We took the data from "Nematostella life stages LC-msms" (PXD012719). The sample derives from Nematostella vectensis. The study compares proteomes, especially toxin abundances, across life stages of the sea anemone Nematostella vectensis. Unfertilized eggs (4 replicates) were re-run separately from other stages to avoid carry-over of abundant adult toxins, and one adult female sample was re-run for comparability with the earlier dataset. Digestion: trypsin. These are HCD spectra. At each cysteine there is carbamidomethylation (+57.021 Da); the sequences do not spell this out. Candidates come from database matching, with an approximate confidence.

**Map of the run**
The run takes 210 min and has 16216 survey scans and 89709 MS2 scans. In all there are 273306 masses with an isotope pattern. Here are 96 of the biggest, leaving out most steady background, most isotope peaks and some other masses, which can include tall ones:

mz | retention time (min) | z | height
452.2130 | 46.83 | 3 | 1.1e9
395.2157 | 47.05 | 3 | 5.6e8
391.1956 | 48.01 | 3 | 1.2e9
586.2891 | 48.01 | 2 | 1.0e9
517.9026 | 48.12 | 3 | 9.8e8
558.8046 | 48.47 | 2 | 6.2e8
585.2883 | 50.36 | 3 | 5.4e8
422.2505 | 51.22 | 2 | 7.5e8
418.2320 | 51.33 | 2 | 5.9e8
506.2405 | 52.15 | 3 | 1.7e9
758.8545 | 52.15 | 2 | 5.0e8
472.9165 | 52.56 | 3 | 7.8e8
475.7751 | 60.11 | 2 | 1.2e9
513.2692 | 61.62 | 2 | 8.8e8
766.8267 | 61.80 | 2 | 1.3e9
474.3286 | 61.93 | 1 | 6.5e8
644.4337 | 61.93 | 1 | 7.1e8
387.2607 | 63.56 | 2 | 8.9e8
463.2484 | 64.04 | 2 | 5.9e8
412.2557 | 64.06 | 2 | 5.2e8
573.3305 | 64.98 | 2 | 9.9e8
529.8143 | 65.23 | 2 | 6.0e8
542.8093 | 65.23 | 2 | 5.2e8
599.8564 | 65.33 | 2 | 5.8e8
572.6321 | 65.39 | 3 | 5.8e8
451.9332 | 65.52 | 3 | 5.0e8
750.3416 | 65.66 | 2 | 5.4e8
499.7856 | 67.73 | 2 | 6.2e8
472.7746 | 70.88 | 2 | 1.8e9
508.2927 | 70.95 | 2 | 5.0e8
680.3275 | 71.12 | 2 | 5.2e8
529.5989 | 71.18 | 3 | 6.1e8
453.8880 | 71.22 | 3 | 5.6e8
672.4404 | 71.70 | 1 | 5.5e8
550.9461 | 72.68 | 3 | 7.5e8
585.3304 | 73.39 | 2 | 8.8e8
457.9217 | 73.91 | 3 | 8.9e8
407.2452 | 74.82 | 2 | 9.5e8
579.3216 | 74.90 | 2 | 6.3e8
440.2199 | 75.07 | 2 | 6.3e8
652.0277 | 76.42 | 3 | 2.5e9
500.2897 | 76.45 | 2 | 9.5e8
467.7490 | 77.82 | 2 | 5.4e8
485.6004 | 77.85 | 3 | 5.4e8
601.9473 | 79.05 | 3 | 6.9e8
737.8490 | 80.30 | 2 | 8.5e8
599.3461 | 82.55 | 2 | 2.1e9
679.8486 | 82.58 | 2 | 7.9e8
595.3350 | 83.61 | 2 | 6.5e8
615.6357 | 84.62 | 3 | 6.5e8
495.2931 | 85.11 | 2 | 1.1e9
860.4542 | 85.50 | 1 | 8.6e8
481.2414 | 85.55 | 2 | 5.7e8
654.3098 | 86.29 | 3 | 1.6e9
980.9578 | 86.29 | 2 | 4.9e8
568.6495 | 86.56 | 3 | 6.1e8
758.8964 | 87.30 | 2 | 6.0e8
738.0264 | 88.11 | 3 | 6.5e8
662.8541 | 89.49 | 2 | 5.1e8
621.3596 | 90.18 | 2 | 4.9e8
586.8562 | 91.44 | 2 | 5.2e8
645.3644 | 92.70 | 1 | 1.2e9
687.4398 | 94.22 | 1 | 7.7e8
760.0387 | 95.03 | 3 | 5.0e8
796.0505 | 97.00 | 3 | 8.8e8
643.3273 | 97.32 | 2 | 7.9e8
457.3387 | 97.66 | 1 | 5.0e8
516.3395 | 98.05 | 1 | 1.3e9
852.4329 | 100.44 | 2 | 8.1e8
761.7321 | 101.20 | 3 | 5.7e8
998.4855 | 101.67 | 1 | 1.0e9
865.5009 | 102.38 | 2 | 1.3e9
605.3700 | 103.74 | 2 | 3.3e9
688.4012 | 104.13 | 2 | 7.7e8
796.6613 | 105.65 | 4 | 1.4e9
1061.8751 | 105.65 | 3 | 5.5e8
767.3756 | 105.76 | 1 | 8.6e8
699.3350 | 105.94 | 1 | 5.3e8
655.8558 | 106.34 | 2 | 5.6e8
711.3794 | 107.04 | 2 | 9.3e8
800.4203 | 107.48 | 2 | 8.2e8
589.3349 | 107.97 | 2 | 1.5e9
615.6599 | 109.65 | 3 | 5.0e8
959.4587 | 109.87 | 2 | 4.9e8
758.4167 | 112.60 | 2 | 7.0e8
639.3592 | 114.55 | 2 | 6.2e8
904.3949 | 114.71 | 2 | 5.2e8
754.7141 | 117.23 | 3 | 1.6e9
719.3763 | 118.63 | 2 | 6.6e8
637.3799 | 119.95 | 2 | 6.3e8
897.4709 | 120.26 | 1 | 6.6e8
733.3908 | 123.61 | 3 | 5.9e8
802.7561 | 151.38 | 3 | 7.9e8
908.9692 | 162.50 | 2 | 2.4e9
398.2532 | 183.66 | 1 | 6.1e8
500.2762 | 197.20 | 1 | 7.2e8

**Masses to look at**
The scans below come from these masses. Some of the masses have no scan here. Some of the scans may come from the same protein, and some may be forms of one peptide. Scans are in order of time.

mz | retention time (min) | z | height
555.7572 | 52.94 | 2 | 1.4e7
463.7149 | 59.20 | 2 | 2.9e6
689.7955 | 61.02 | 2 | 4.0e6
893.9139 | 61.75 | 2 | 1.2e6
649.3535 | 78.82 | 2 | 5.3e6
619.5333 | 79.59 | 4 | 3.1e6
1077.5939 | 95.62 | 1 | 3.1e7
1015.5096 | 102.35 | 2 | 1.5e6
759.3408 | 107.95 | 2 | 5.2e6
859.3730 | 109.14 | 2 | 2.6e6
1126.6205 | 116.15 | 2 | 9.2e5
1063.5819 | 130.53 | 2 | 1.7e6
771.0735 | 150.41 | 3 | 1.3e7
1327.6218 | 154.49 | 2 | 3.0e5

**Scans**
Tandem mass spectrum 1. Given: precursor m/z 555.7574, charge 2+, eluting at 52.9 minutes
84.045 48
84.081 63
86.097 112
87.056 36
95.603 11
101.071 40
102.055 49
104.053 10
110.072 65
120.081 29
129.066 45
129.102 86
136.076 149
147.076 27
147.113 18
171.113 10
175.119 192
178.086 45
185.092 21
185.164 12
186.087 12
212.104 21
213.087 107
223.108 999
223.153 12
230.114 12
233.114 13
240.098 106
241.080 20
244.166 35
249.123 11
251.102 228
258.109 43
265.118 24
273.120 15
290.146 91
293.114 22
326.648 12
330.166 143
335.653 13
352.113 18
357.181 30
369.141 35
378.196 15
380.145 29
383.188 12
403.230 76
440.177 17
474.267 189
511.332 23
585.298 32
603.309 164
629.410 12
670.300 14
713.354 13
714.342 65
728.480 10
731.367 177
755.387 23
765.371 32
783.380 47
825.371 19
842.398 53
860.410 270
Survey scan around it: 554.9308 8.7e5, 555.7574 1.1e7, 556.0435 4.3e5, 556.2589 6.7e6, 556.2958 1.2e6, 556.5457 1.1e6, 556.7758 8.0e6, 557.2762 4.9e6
Fragment ions: y1 +R = 175.119, y2 +D = 290.146, y3 +L = 403.230, y4 +A = 474.267, y5 +E = 603.309, y6 +Q = 731.367, y7 +E = 860.410, b2 +SY = 251.102, b3 +E = 380.145, y2-NH3 = 273.120, y5-H2O = 585.298, y6-H2O = 713.354, y6-NH3 = 714.342, y6-H2O^2 = 357.181, y7-H2O = 842.398, a2 = 223.108, EQ-CO internal = 230.114, EQ-H2O internal = 240.098, EQ internal = 258.109, YE-CO internal = 265.118, YE internal = 293.114, immonium E-H2O = 84.045, immonium L/I = 86.097, immonium Q = 101.071, immonium E = 102.055, immonium Y = 136.076
Candidate sequences:
* SYEQEALDR 0.99

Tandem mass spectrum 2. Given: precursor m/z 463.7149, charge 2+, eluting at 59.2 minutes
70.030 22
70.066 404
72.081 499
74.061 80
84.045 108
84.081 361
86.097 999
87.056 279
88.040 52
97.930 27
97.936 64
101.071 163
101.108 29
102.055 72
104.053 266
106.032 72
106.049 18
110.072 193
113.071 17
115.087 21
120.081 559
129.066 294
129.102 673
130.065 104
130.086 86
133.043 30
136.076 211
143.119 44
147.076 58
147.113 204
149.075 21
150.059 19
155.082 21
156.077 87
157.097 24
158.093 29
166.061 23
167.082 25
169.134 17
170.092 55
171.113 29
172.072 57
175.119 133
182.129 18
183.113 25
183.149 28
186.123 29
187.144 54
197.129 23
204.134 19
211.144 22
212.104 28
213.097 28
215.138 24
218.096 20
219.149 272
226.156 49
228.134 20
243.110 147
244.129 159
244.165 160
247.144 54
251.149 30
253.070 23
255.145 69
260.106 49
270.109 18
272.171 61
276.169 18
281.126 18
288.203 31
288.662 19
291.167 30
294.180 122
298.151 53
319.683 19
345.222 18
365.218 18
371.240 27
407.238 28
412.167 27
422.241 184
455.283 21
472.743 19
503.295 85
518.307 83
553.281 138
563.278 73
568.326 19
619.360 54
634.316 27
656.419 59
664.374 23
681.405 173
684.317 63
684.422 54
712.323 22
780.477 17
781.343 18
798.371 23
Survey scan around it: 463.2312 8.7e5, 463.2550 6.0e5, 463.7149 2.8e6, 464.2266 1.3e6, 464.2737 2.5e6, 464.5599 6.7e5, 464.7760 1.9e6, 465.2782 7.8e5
Fragment ions: y1 +K = 147.113, y2 +F = 294.180, y3 +A = 365.218, y4 +G = 422.241, y5 +M = 553.281, y6 +M = 684.317, y7 +N = 798.371, b2 +AG = 129.066, b3 +N = 243.110, y1-H2O = 129.102, y1-NH3 = 130.086, y2-H2O = 276.169, y7-NH3 = 781.343, a2 = 101.071, MGA internal = 260.106, immonium K-NH3 = 84.081, immonium N = 87.056, immonium K = 101.108, immonium M = 104.053, immonium F = 120.081
Candidate sequences:
* AGNMMGAFK 0.99

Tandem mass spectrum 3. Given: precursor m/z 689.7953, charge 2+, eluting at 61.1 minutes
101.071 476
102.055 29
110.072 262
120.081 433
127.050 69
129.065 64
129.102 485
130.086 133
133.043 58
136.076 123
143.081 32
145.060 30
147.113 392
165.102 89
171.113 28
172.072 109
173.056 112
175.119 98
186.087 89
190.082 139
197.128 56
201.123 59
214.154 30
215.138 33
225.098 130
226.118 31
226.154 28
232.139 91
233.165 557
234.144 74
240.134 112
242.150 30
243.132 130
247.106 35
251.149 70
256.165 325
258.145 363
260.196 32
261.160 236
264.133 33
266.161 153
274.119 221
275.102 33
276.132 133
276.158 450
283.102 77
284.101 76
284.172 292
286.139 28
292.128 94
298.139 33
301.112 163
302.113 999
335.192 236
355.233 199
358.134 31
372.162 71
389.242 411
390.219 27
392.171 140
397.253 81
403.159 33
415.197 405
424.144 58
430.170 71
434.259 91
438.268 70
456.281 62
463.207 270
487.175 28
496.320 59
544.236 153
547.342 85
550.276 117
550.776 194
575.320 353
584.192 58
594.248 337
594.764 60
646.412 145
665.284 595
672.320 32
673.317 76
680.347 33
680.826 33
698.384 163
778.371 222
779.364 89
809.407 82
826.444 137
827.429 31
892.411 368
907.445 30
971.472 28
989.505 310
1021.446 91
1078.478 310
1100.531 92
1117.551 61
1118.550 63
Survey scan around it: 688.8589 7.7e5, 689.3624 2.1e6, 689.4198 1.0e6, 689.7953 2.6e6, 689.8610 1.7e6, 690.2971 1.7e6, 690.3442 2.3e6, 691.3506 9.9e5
Fragment ions: y1 +R = 175.119, y2 +G = 232.139, y3 +C = 392.171, y4 +A = 463.207, y5 +M = 594.248, y6 +A = 665.284, y7 +L = 778.371, y8 +N = 892.411, y9 +E = 1021.446, y10 +G = 1078.478, b2 +N(+0.98)G = 173.056, b3 +Q = 301.112, b4 +G = 358.134, b5 +E = 487.175, y11-H2O^2 = 594.764, b3-H2O = 283.102, b6-NH3 = 584.192, a2 = 145.060, immonium Q = 101.071, immonium E = 102.055, immonium C(cam) = 133.043
Candidate sequences:
* N(+0.98)GQGENLAMACGR 0.90
* NGQ(+0.98)GENLAMACGR 0.10

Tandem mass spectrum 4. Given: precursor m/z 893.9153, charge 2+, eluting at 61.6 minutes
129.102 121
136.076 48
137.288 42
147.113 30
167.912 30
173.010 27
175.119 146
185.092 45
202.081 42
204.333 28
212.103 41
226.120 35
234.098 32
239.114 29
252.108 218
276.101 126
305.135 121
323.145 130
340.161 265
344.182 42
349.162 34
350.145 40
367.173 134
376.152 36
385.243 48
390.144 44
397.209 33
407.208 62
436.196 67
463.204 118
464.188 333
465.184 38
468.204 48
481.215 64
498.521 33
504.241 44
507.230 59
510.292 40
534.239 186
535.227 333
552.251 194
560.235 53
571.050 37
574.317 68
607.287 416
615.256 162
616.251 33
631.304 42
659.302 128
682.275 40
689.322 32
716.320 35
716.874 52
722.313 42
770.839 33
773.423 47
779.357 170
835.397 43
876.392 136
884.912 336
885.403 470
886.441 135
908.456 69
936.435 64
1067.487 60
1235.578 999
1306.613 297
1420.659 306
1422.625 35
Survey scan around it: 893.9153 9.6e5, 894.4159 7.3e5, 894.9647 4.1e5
Fragment ions: y1 +R = 175.119, y3 +MT = 407.208, y5 +AE = 607.287, y6 +D = 722.313, y7 +L = 835.397, y9 +MT = 1067.487, y11 +PA = 1235.578, y12 +A = 1306.613, y13 +N = 1420.659, y14^2 +H = 779.357, b3 +QTH = 367.173, b4 +N = 481.215, b5 +A = 552.251, b2-H2O = 212.103, b3-H2O = 349.162, b3-NH3 = 350.145, b4-H2O = 463.204, b4-NH3 = 464.188, b5-NH3 = 535.227, b9-NH3^2 = 468.204, parent-H2O^2 = 884.912, parent-NH3^2 = 885.403, TH internal = 239.114, HN internal = 252.108, HNA internal = 323.145
Candidate sequences:
* QTHNAPAMTLDAEMTR 0.99

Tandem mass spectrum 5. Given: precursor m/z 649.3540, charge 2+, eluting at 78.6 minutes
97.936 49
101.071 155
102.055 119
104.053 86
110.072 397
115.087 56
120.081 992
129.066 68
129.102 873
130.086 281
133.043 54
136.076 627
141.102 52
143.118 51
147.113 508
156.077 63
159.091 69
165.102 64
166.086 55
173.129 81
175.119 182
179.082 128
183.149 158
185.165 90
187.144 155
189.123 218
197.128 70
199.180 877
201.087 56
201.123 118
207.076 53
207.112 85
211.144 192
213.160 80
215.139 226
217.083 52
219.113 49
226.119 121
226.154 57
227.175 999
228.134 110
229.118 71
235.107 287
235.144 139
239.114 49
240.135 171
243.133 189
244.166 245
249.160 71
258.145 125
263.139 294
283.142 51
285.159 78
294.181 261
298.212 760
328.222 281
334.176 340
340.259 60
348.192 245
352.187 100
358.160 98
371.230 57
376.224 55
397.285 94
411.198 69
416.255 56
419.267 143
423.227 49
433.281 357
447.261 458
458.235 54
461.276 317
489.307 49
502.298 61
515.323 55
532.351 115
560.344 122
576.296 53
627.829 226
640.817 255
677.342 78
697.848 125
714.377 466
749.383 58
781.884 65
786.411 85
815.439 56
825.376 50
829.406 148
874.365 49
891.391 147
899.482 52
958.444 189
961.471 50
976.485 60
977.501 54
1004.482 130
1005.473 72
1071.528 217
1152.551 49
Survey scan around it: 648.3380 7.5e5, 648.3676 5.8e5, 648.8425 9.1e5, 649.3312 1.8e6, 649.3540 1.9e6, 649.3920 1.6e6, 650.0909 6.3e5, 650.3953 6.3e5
Fragment ions: y1 +K = 147.113, y4 +QNL = 502.298, y6 +PD = 714.377, y7 +D = 829.406, y8 +E = 958.444, y9 +L = 1071.528, b2 +LL = 227.175, b3 +L = 340.259, y1-H2O = 129.102, y1-NH3 = 130.086, a2 = 199.180, LED internal = 358.160, immonium Q = 101.071, immonium E = 102.055
Candidate sequences:
* LLLEDPDQNLK 0.99

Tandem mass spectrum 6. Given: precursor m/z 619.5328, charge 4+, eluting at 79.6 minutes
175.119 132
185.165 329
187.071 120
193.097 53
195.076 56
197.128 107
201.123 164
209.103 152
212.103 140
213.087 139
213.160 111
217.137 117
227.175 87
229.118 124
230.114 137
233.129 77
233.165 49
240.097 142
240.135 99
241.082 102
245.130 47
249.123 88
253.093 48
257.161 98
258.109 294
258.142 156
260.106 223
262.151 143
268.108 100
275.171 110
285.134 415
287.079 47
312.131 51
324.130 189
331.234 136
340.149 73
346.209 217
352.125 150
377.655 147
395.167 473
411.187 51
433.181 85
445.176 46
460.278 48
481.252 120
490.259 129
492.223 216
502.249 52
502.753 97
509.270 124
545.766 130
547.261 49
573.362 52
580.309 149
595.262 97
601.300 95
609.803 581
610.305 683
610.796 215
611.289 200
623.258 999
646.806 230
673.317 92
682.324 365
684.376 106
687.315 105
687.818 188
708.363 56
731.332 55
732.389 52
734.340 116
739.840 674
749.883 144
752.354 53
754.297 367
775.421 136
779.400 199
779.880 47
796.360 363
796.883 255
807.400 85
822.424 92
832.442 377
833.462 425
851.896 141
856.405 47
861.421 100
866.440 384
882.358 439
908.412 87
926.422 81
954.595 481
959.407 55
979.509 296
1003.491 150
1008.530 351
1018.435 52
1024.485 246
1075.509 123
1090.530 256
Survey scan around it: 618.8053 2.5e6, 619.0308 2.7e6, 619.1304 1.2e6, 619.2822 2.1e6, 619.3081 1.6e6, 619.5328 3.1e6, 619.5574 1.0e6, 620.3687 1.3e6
Fragment ions: y2 +QK = 275.171, y3 +A = 346.209, y4 +Y = 509.270, y5 +A = 580.309, y6 +Q = 708.363, y7 +A = 779.400, y8 +S = 866.440, y9 +H = 1003.491, y9^2 = 502.249, y10 +S = 1090.530, y10^2 = 545.766, y11^2 +M = 611.289, y12^2 +A = 646.806, y13^2 +A = 682.324, y14^2 +D = 739.840, y20^2 = 1075.509, b2 +AH = 209.103, b3 +D = 324.130, b4 +A = 395.167, b5 +P = 492.223, b6 +M = 623.258, b6^2 = 312.131, b7 +M = 754.297, b7^2 = 377.655, b8 +Q = 882.358, y2-H2O = 257.161, y2-NH3 = 258.142, y13-H2O^2 = 673.317, y14-NH3^2 = 731.332, y16-NH3^2 = 851.896, a6 = 595.262, DAA internal = 258.109, y9^2 isotope = 502.753
Candidate sequences:
* AHDAPMMQLDAAMSHSAQAYAQK at M+2 0.99

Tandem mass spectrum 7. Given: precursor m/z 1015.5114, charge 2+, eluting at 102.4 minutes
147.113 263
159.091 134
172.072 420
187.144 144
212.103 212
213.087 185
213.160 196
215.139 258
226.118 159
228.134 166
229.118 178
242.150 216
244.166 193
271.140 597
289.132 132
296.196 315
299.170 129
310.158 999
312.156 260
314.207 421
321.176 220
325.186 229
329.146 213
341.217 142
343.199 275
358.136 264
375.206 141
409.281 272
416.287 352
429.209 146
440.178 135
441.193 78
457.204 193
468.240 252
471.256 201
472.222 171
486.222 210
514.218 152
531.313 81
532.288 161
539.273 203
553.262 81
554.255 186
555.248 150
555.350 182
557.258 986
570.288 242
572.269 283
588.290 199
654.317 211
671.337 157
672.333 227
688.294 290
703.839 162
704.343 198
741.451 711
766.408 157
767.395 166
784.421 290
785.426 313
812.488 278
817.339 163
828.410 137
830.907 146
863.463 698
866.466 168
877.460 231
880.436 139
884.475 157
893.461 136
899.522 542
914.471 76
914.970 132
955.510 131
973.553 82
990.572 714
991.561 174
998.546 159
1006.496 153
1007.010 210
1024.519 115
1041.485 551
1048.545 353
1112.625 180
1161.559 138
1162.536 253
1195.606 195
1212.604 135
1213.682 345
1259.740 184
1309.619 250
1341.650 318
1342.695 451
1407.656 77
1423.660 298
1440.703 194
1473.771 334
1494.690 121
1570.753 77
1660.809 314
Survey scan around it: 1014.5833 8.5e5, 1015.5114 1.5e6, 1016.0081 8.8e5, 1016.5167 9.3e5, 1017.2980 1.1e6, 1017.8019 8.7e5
Fragment ions: y1 +K = 147.113, y2 +P = 244.166, y4 +CK = 532.288, y7 +FYI = 955.510, y9 +QE = 1212.604, y10 +E = 1341.650, y10^2 = 671.337, y11 +V = 1440.703, y13 +GY = 1660.809, y13^2 = 830.907, y14^2 +V = 880.436, b2 +GN = 172.072, b3 +V = 271.140, b7-NH3 = 672.333, parent-H2O^2 = 1006.496, parent-NH3^2 = 1007.010
Candidate sequences:
* GNVVGYVEQEFYICKPK 0.99

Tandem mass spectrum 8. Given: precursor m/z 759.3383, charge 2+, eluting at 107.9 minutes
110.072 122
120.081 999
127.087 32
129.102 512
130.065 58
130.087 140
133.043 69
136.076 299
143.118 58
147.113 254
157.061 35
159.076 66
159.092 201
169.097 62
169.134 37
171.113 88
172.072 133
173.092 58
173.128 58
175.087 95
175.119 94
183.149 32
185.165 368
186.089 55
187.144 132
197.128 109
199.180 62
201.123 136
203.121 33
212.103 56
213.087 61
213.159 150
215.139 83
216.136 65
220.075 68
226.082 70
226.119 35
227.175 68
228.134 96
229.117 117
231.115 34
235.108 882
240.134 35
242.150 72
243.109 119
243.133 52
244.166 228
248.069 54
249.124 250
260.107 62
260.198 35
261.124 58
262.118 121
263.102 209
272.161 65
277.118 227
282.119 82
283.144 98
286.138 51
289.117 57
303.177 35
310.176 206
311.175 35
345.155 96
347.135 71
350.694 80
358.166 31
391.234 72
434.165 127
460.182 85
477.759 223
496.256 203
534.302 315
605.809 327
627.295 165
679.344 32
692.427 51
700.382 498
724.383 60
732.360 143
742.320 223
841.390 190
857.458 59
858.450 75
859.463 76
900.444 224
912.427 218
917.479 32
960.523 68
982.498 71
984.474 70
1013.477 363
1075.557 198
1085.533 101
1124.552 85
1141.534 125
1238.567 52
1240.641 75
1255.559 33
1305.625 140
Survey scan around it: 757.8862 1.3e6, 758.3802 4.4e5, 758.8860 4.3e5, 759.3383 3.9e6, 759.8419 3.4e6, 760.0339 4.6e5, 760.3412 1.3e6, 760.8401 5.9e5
Fragment ions: y1 +K = 147.113, y2 +Y = 310.176, y3 +W = 496.256, y4 +M = 627.295, y5 +D = 742.320, y6 +V = 841.390, y7 +A = 912.427, y8 +T = 1013.477, y10 +GA = 1141.534, b2 +DF = 263.102, b4 +NG = 434.165, y1-H2O = 129.102, y1-NH3 = 130.087, a2 = 235.108, NGA internal = 243.109, TAV internal = 272.161, AVD internal = 286.138, immonium F = 120.081, immonium Y = 136.076, immonium W = 159.092
Candidate sequences:
* DFNGATAVDMWYK 0.99

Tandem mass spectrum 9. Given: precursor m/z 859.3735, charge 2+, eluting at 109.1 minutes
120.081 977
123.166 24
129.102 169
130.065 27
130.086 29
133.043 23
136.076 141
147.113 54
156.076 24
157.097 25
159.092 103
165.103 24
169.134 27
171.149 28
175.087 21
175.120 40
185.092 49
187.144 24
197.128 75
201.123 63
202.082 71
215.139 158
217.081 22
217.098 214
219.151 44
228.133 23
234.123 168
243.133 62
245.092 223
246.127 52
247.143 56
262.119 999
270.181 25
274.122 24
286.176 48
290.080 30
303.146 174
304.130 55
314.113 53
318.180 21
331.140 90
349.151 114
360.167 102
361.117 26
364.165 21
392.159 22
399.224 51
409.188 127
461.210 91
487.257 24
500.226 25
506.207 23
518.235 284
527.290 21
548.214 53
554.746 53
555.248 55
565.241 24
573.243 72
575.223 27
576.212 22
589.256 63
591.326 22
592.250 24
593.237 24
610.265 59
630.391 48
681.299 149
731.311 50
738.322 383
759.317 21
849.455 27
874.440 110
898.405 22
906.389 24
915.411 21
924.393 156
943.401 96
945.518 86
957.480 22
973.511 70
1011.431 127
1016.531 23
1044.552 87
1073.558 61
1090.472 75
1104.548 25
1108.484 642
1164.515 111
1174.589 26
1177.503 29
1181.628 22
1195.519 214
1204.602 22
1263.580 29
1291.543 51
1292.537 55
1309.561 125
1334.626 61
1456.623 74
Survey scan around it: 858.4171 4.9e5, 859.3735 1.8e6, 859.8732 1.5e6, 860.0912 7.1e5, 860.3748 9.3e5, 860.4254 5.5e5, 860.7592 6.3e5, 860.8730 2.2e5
Fragment ions: y2 +HF = 303.146, y3 +G = 360.167, y4 +T = 461.210, y5 +G = 518.235, y6 +Y = 681.299, y7 +G = 738.322, y8 +W = 924.393, y9 +S = 1011.431, y10 +P = 1108.484, y10^2 = 554.746, y11 +S = 1195.519, y12 +N = 1309.561, y13 +F = 1456.623, b2 +FN = 262.119, b3 +F = 409.188, b5 +NS = 610.265, y5-H2O = 500.226, y8-H2O = 906.389, y10-H2O = 1090.472, y11-H2O = 1177.503, y11-H2O^2 = 589.256, y12-H2O = 1291.543, y12-NH3 = 1292.537, b2-NH3 = 245.092, b3-NH3 = 392.159, b4-NH3 = 506.207, b5-H2O = 592.250, b5-NH3 = 593.237, a2 = 234.123, SP-CO internal = 157.097, SP internal = 185.092, NS internal = 202.082, SWG internal = 331.140, FNS internal = 349.151, immonium F = 120.081, immonium Y = 136.076, immonium W = 159.092, y10^2 isotope = 555.248
Candidate sequences:
* FNFNSPSWGYGTGHF 0.99

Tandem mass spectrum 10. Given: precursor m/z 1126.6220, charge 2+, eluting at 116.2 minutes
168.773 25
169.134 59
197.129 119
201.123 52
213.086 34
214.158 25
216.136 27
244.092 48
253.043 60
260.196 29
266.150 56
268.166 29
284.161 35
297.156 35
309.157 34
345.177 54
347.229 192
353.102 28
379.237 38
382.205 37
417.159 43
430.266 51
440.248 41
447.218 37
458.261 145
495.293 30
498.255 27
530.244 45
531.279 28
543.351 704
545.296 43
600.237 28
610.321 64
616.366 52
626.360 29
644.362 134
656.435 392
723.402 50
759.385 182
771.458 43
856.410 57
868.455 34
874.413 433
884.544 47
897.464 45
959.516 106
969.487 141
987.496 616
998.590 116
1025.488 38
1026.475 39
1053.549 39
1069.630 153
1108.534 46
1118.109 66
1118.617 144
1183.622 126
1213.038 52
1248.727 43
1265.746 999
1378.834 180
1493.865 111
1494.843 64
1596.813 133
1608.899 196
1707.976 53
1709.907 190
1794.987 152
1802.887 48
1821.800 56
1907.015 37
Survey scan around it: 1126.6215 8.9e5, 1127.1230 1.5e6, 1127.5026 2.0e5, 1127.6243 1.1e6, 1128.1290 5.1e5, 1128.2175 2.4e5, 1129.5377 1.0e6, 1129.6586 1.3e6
Fragment ions: y2 +LK = 260.196, y3 +S = 347.229, y5 +PV = 543.351, y6 +L = 656.435, y7 +D = 771.458, y8 +L = 884.544, y9 +N = 998.590, y10 +A = 1069.630, y12 +PV = 1265.746, y13 +I = 1378.834, y14 +D = 1493.865, y15 +D = 1608.899, y16 +V = 1707.976, y17 +S = 1794.987, b2 +KS = 216.136, b3 +E = 345.177, b4 +I = 458.261, b5 +S = 545.296, b6 +V = 644.362, b7 +D = 759.385, b8 +D = 874.413, b9 +I = 987.496, b11 +PV = 1183.622, b15 = 1596.813, b16 +L = 1709.907, y12-NH3 = 1248.727, b4-H2O = 440.248, b6-H2O = 626.360, b8-H2O = 856.410, b9-H2O = 969.487, a4 = 430.266, a6 = 616.366, parent-NH3^2 = 1118.109, PV-CO internal = 169.134, PV internal = 197.129, IS internal = 201.123, PVS-H2O internal = 266.150, PVA internal = 268.166, PVS internal = 284.161, SVDD internal = 417.159, PVANL internal = 495.293, PVANLD internal = 610.321, parent-NH3^2 isotope = 1118.617
Candidate sequences:
* KSEISVDDIPVANLDLPVSLK 0.99

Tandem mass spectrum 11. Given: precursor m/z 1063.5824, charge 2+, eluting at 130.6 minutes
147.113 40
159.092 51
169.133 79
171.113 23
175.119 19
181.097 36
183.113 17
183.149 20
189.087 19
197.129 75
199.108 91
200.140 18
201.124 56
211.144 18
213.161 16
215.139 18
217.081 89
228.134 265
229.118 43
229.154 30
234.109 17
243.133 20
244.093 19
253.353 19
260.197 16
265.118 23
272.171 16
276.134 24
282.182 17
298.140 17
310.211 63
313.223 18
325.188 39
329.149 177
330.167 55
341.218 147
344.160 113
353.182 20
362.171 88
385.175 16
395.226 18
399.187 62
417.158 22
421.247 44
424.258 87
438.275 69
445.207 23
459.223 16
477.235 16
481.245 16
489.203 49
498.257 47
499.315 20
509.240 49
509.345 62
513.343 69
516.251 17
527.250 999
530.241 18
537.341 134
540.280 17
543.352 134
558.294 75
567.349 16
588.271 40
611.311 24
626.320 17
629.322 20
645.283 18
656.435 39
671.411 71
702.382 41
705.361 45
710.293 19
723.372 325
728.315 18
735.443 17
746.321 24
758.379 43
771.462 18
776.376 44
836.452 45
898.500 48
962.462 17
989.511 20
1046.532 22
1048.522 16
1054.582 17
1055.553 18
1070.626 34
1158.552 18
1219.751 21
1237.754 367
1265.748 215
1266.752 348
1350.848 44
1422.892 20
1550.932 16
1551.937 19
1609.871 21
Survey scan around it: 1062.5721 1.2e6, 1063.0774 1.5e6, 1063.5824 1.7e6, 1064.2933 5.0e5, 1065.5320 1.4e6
Fragment ions: y1 +K = 147.113, y2 +L = 260.197, y5 +PVS = 543.352, y6 +L = 656.435, y7 +D = 771.462, y12 = 1265.748, b2 +SE = 217.081, b3 +I = 330.167, b7 = 746.321, b4-H2O = 399.187, b5-H2O = 498.257, b7-H2O = 728.315, a2 = 189.087, y12 isotope = 1266.752
Candidate sequences:
* SEISVDDIPVANLDLPVSLK at M+2 0.75
* SEISVDDIPVAN(+0.98)LDLPVSLK at M+1 0.15

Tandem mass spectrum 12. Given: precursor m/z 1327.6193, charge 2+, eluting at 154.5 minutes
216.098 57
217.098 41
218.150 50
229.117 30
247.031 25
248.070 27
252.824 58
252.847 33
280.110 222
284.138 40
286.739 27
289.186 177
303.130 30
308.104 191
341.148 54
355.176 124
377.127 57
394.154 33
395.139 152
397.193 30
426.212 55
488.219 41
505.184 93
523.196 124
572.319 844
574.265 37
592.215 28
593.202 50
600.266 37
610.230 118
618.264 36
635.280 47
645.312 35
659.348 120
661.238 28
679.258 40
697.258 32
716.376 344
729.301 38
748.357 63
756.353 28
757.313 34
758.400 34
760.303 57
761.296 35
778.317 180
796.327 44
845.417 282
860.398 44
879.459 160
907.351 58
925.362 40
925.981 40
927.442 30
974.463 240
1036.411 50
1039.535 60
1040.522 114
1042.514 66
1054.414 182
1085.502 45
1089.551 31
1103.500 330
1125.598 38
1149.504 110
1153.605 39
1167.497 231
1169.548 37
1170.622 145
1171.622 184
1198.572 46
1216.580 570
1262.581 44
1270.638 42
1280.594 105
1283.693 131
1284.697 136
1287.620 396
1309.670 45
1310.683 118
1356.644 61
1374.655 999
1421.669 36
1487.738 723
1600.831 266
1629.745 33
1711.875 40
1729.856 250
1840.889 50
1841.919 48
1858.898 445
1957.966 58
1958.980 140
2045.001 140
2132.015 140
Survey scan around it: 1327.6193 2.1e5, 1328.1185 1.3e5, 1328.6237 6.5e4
Fragment ions: y2 +AK = 218.150, y3 +A = 289.186, y5 +PW = 572.319, y6 +S = 659.348, y7 +G = 716.376, y8 +E = 845.417, y9 +E = 974.463, y10 +E = 1103.500, y11 +L = 1216.580, y12 +A = 1287.620, y13 +S = 1374.655, y14 +I = 1487.738, y15 +I = 1600.831, y16 +E = 1729.856, y17 +E = 1858.898, y18 +V = 1957.966, y19 +S = 2045.001, y20 +S = 2132.015, b2 +CF = 308.104, b3 +S = 395.139, b4 +Q = 523.196, b5 +S = 610.230, b6 +S = 697.258, b7 +V = 796.327, b8 +E = 925.362, b9 +E = 1054.414, b10 +I = 1167.497, b11 +I = 1280.594, y10-H2O = 1085.502, y11-H2O = 1198.572, y13-H2O = 1356.644, y16-H2O = 1711.875, y17-H2O = 1840.889, b3-H2O = 377.127, b4-H2O = 505.184, b5-H2O = 592.215, b5-NH3 = 593.202, b6-H2O = 679.258, b7-H2O = 778.317, b8-H2O = 907.351, b9-H2O = 1036.411, b10-H2O = 1149.504, b11-H2O = 1262.581, a2 = 280.110, SQ internal = 216.098, VE internal = 229.117, PW internal = 284.138, SQS internal = 303.130, PWA internal = 355.176, PWAA internal = 426.212
Candidate sequences:
* CFSQSSVEEIISALEEEGSPWAAK 0.99

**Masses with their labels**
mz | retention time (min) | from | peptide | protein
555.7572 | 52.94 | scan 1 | SYEQEALDR | ShKT domain-containing protein (A7RPY1)
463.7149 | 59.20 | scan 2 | AGNMMGAFK | ShKT domain-containing protein (A7RPY1)
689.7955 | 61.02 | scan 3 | N(+0.98)GQGENLAMACGR (site uncertain) | ShKT domain-containing protein (A7RPY1)
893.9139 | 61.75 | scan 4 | QTHNAPAMTLDAEMTR | ShKT domain-containing protein (A7RPY1)
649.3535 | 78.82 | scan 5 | LLLEDPDQNLK | AP-3 complex subunit delta (A7SDJ0)
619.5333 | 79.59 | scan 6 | AHDAPMMQLDAAMSHSAQAYAQK at M+2 | ShKT domain-containing protein (A7RPY1)
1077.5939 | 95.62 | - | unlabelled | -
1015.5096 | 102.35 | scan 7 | GNVVGYVEQEFYICKPK | Phospholipid scramblase (A7SXP9)
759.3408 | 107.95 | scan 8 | DFNGATAVDMWYK | ShKT domain-containing protein (A7RPY1)
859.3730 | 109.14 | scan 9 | FNFNSPSWGYGTGHF | ShKT domain-containing protein (A7RPY1)
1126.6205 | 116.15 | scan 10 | KSEISVDDIPVANLDLPVSLK | AP-3 complex subunit delta (A7SDJ0)
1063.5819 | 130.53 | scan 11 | SEISVDDIPVANLDLPVSLK at M+2 (uncertain) | AP-3 complex subunit delta (A7SDJ0)
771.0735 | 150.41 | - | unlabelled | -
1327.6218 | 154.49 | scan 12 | CFSQSSVEEIISALEEEGSPWAAK | 3-hydroxyisobutyryl-CoA hydrolase, mitochondrial (A7RHZ5)

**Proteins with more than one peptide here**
- Scans 1, 2, 3, 4, 6, 8 and 9: 7 peptides of ShKT domain-containing protein (NEMVEDRAFT_v1g239871, A7RPY1). These scans cover residues 36-44, 51-73, 102-114, 119-133, 168-176, 309-324 and 348-360 of its 478 residues.
- Scans 5, 10 and 11: 3 peptides of AP-3 complex subunit delta (NEMVEDRAFT_v1g114271, A7SDJ0). These scans cover residues 301-311 and 688-708 of its 719 residues.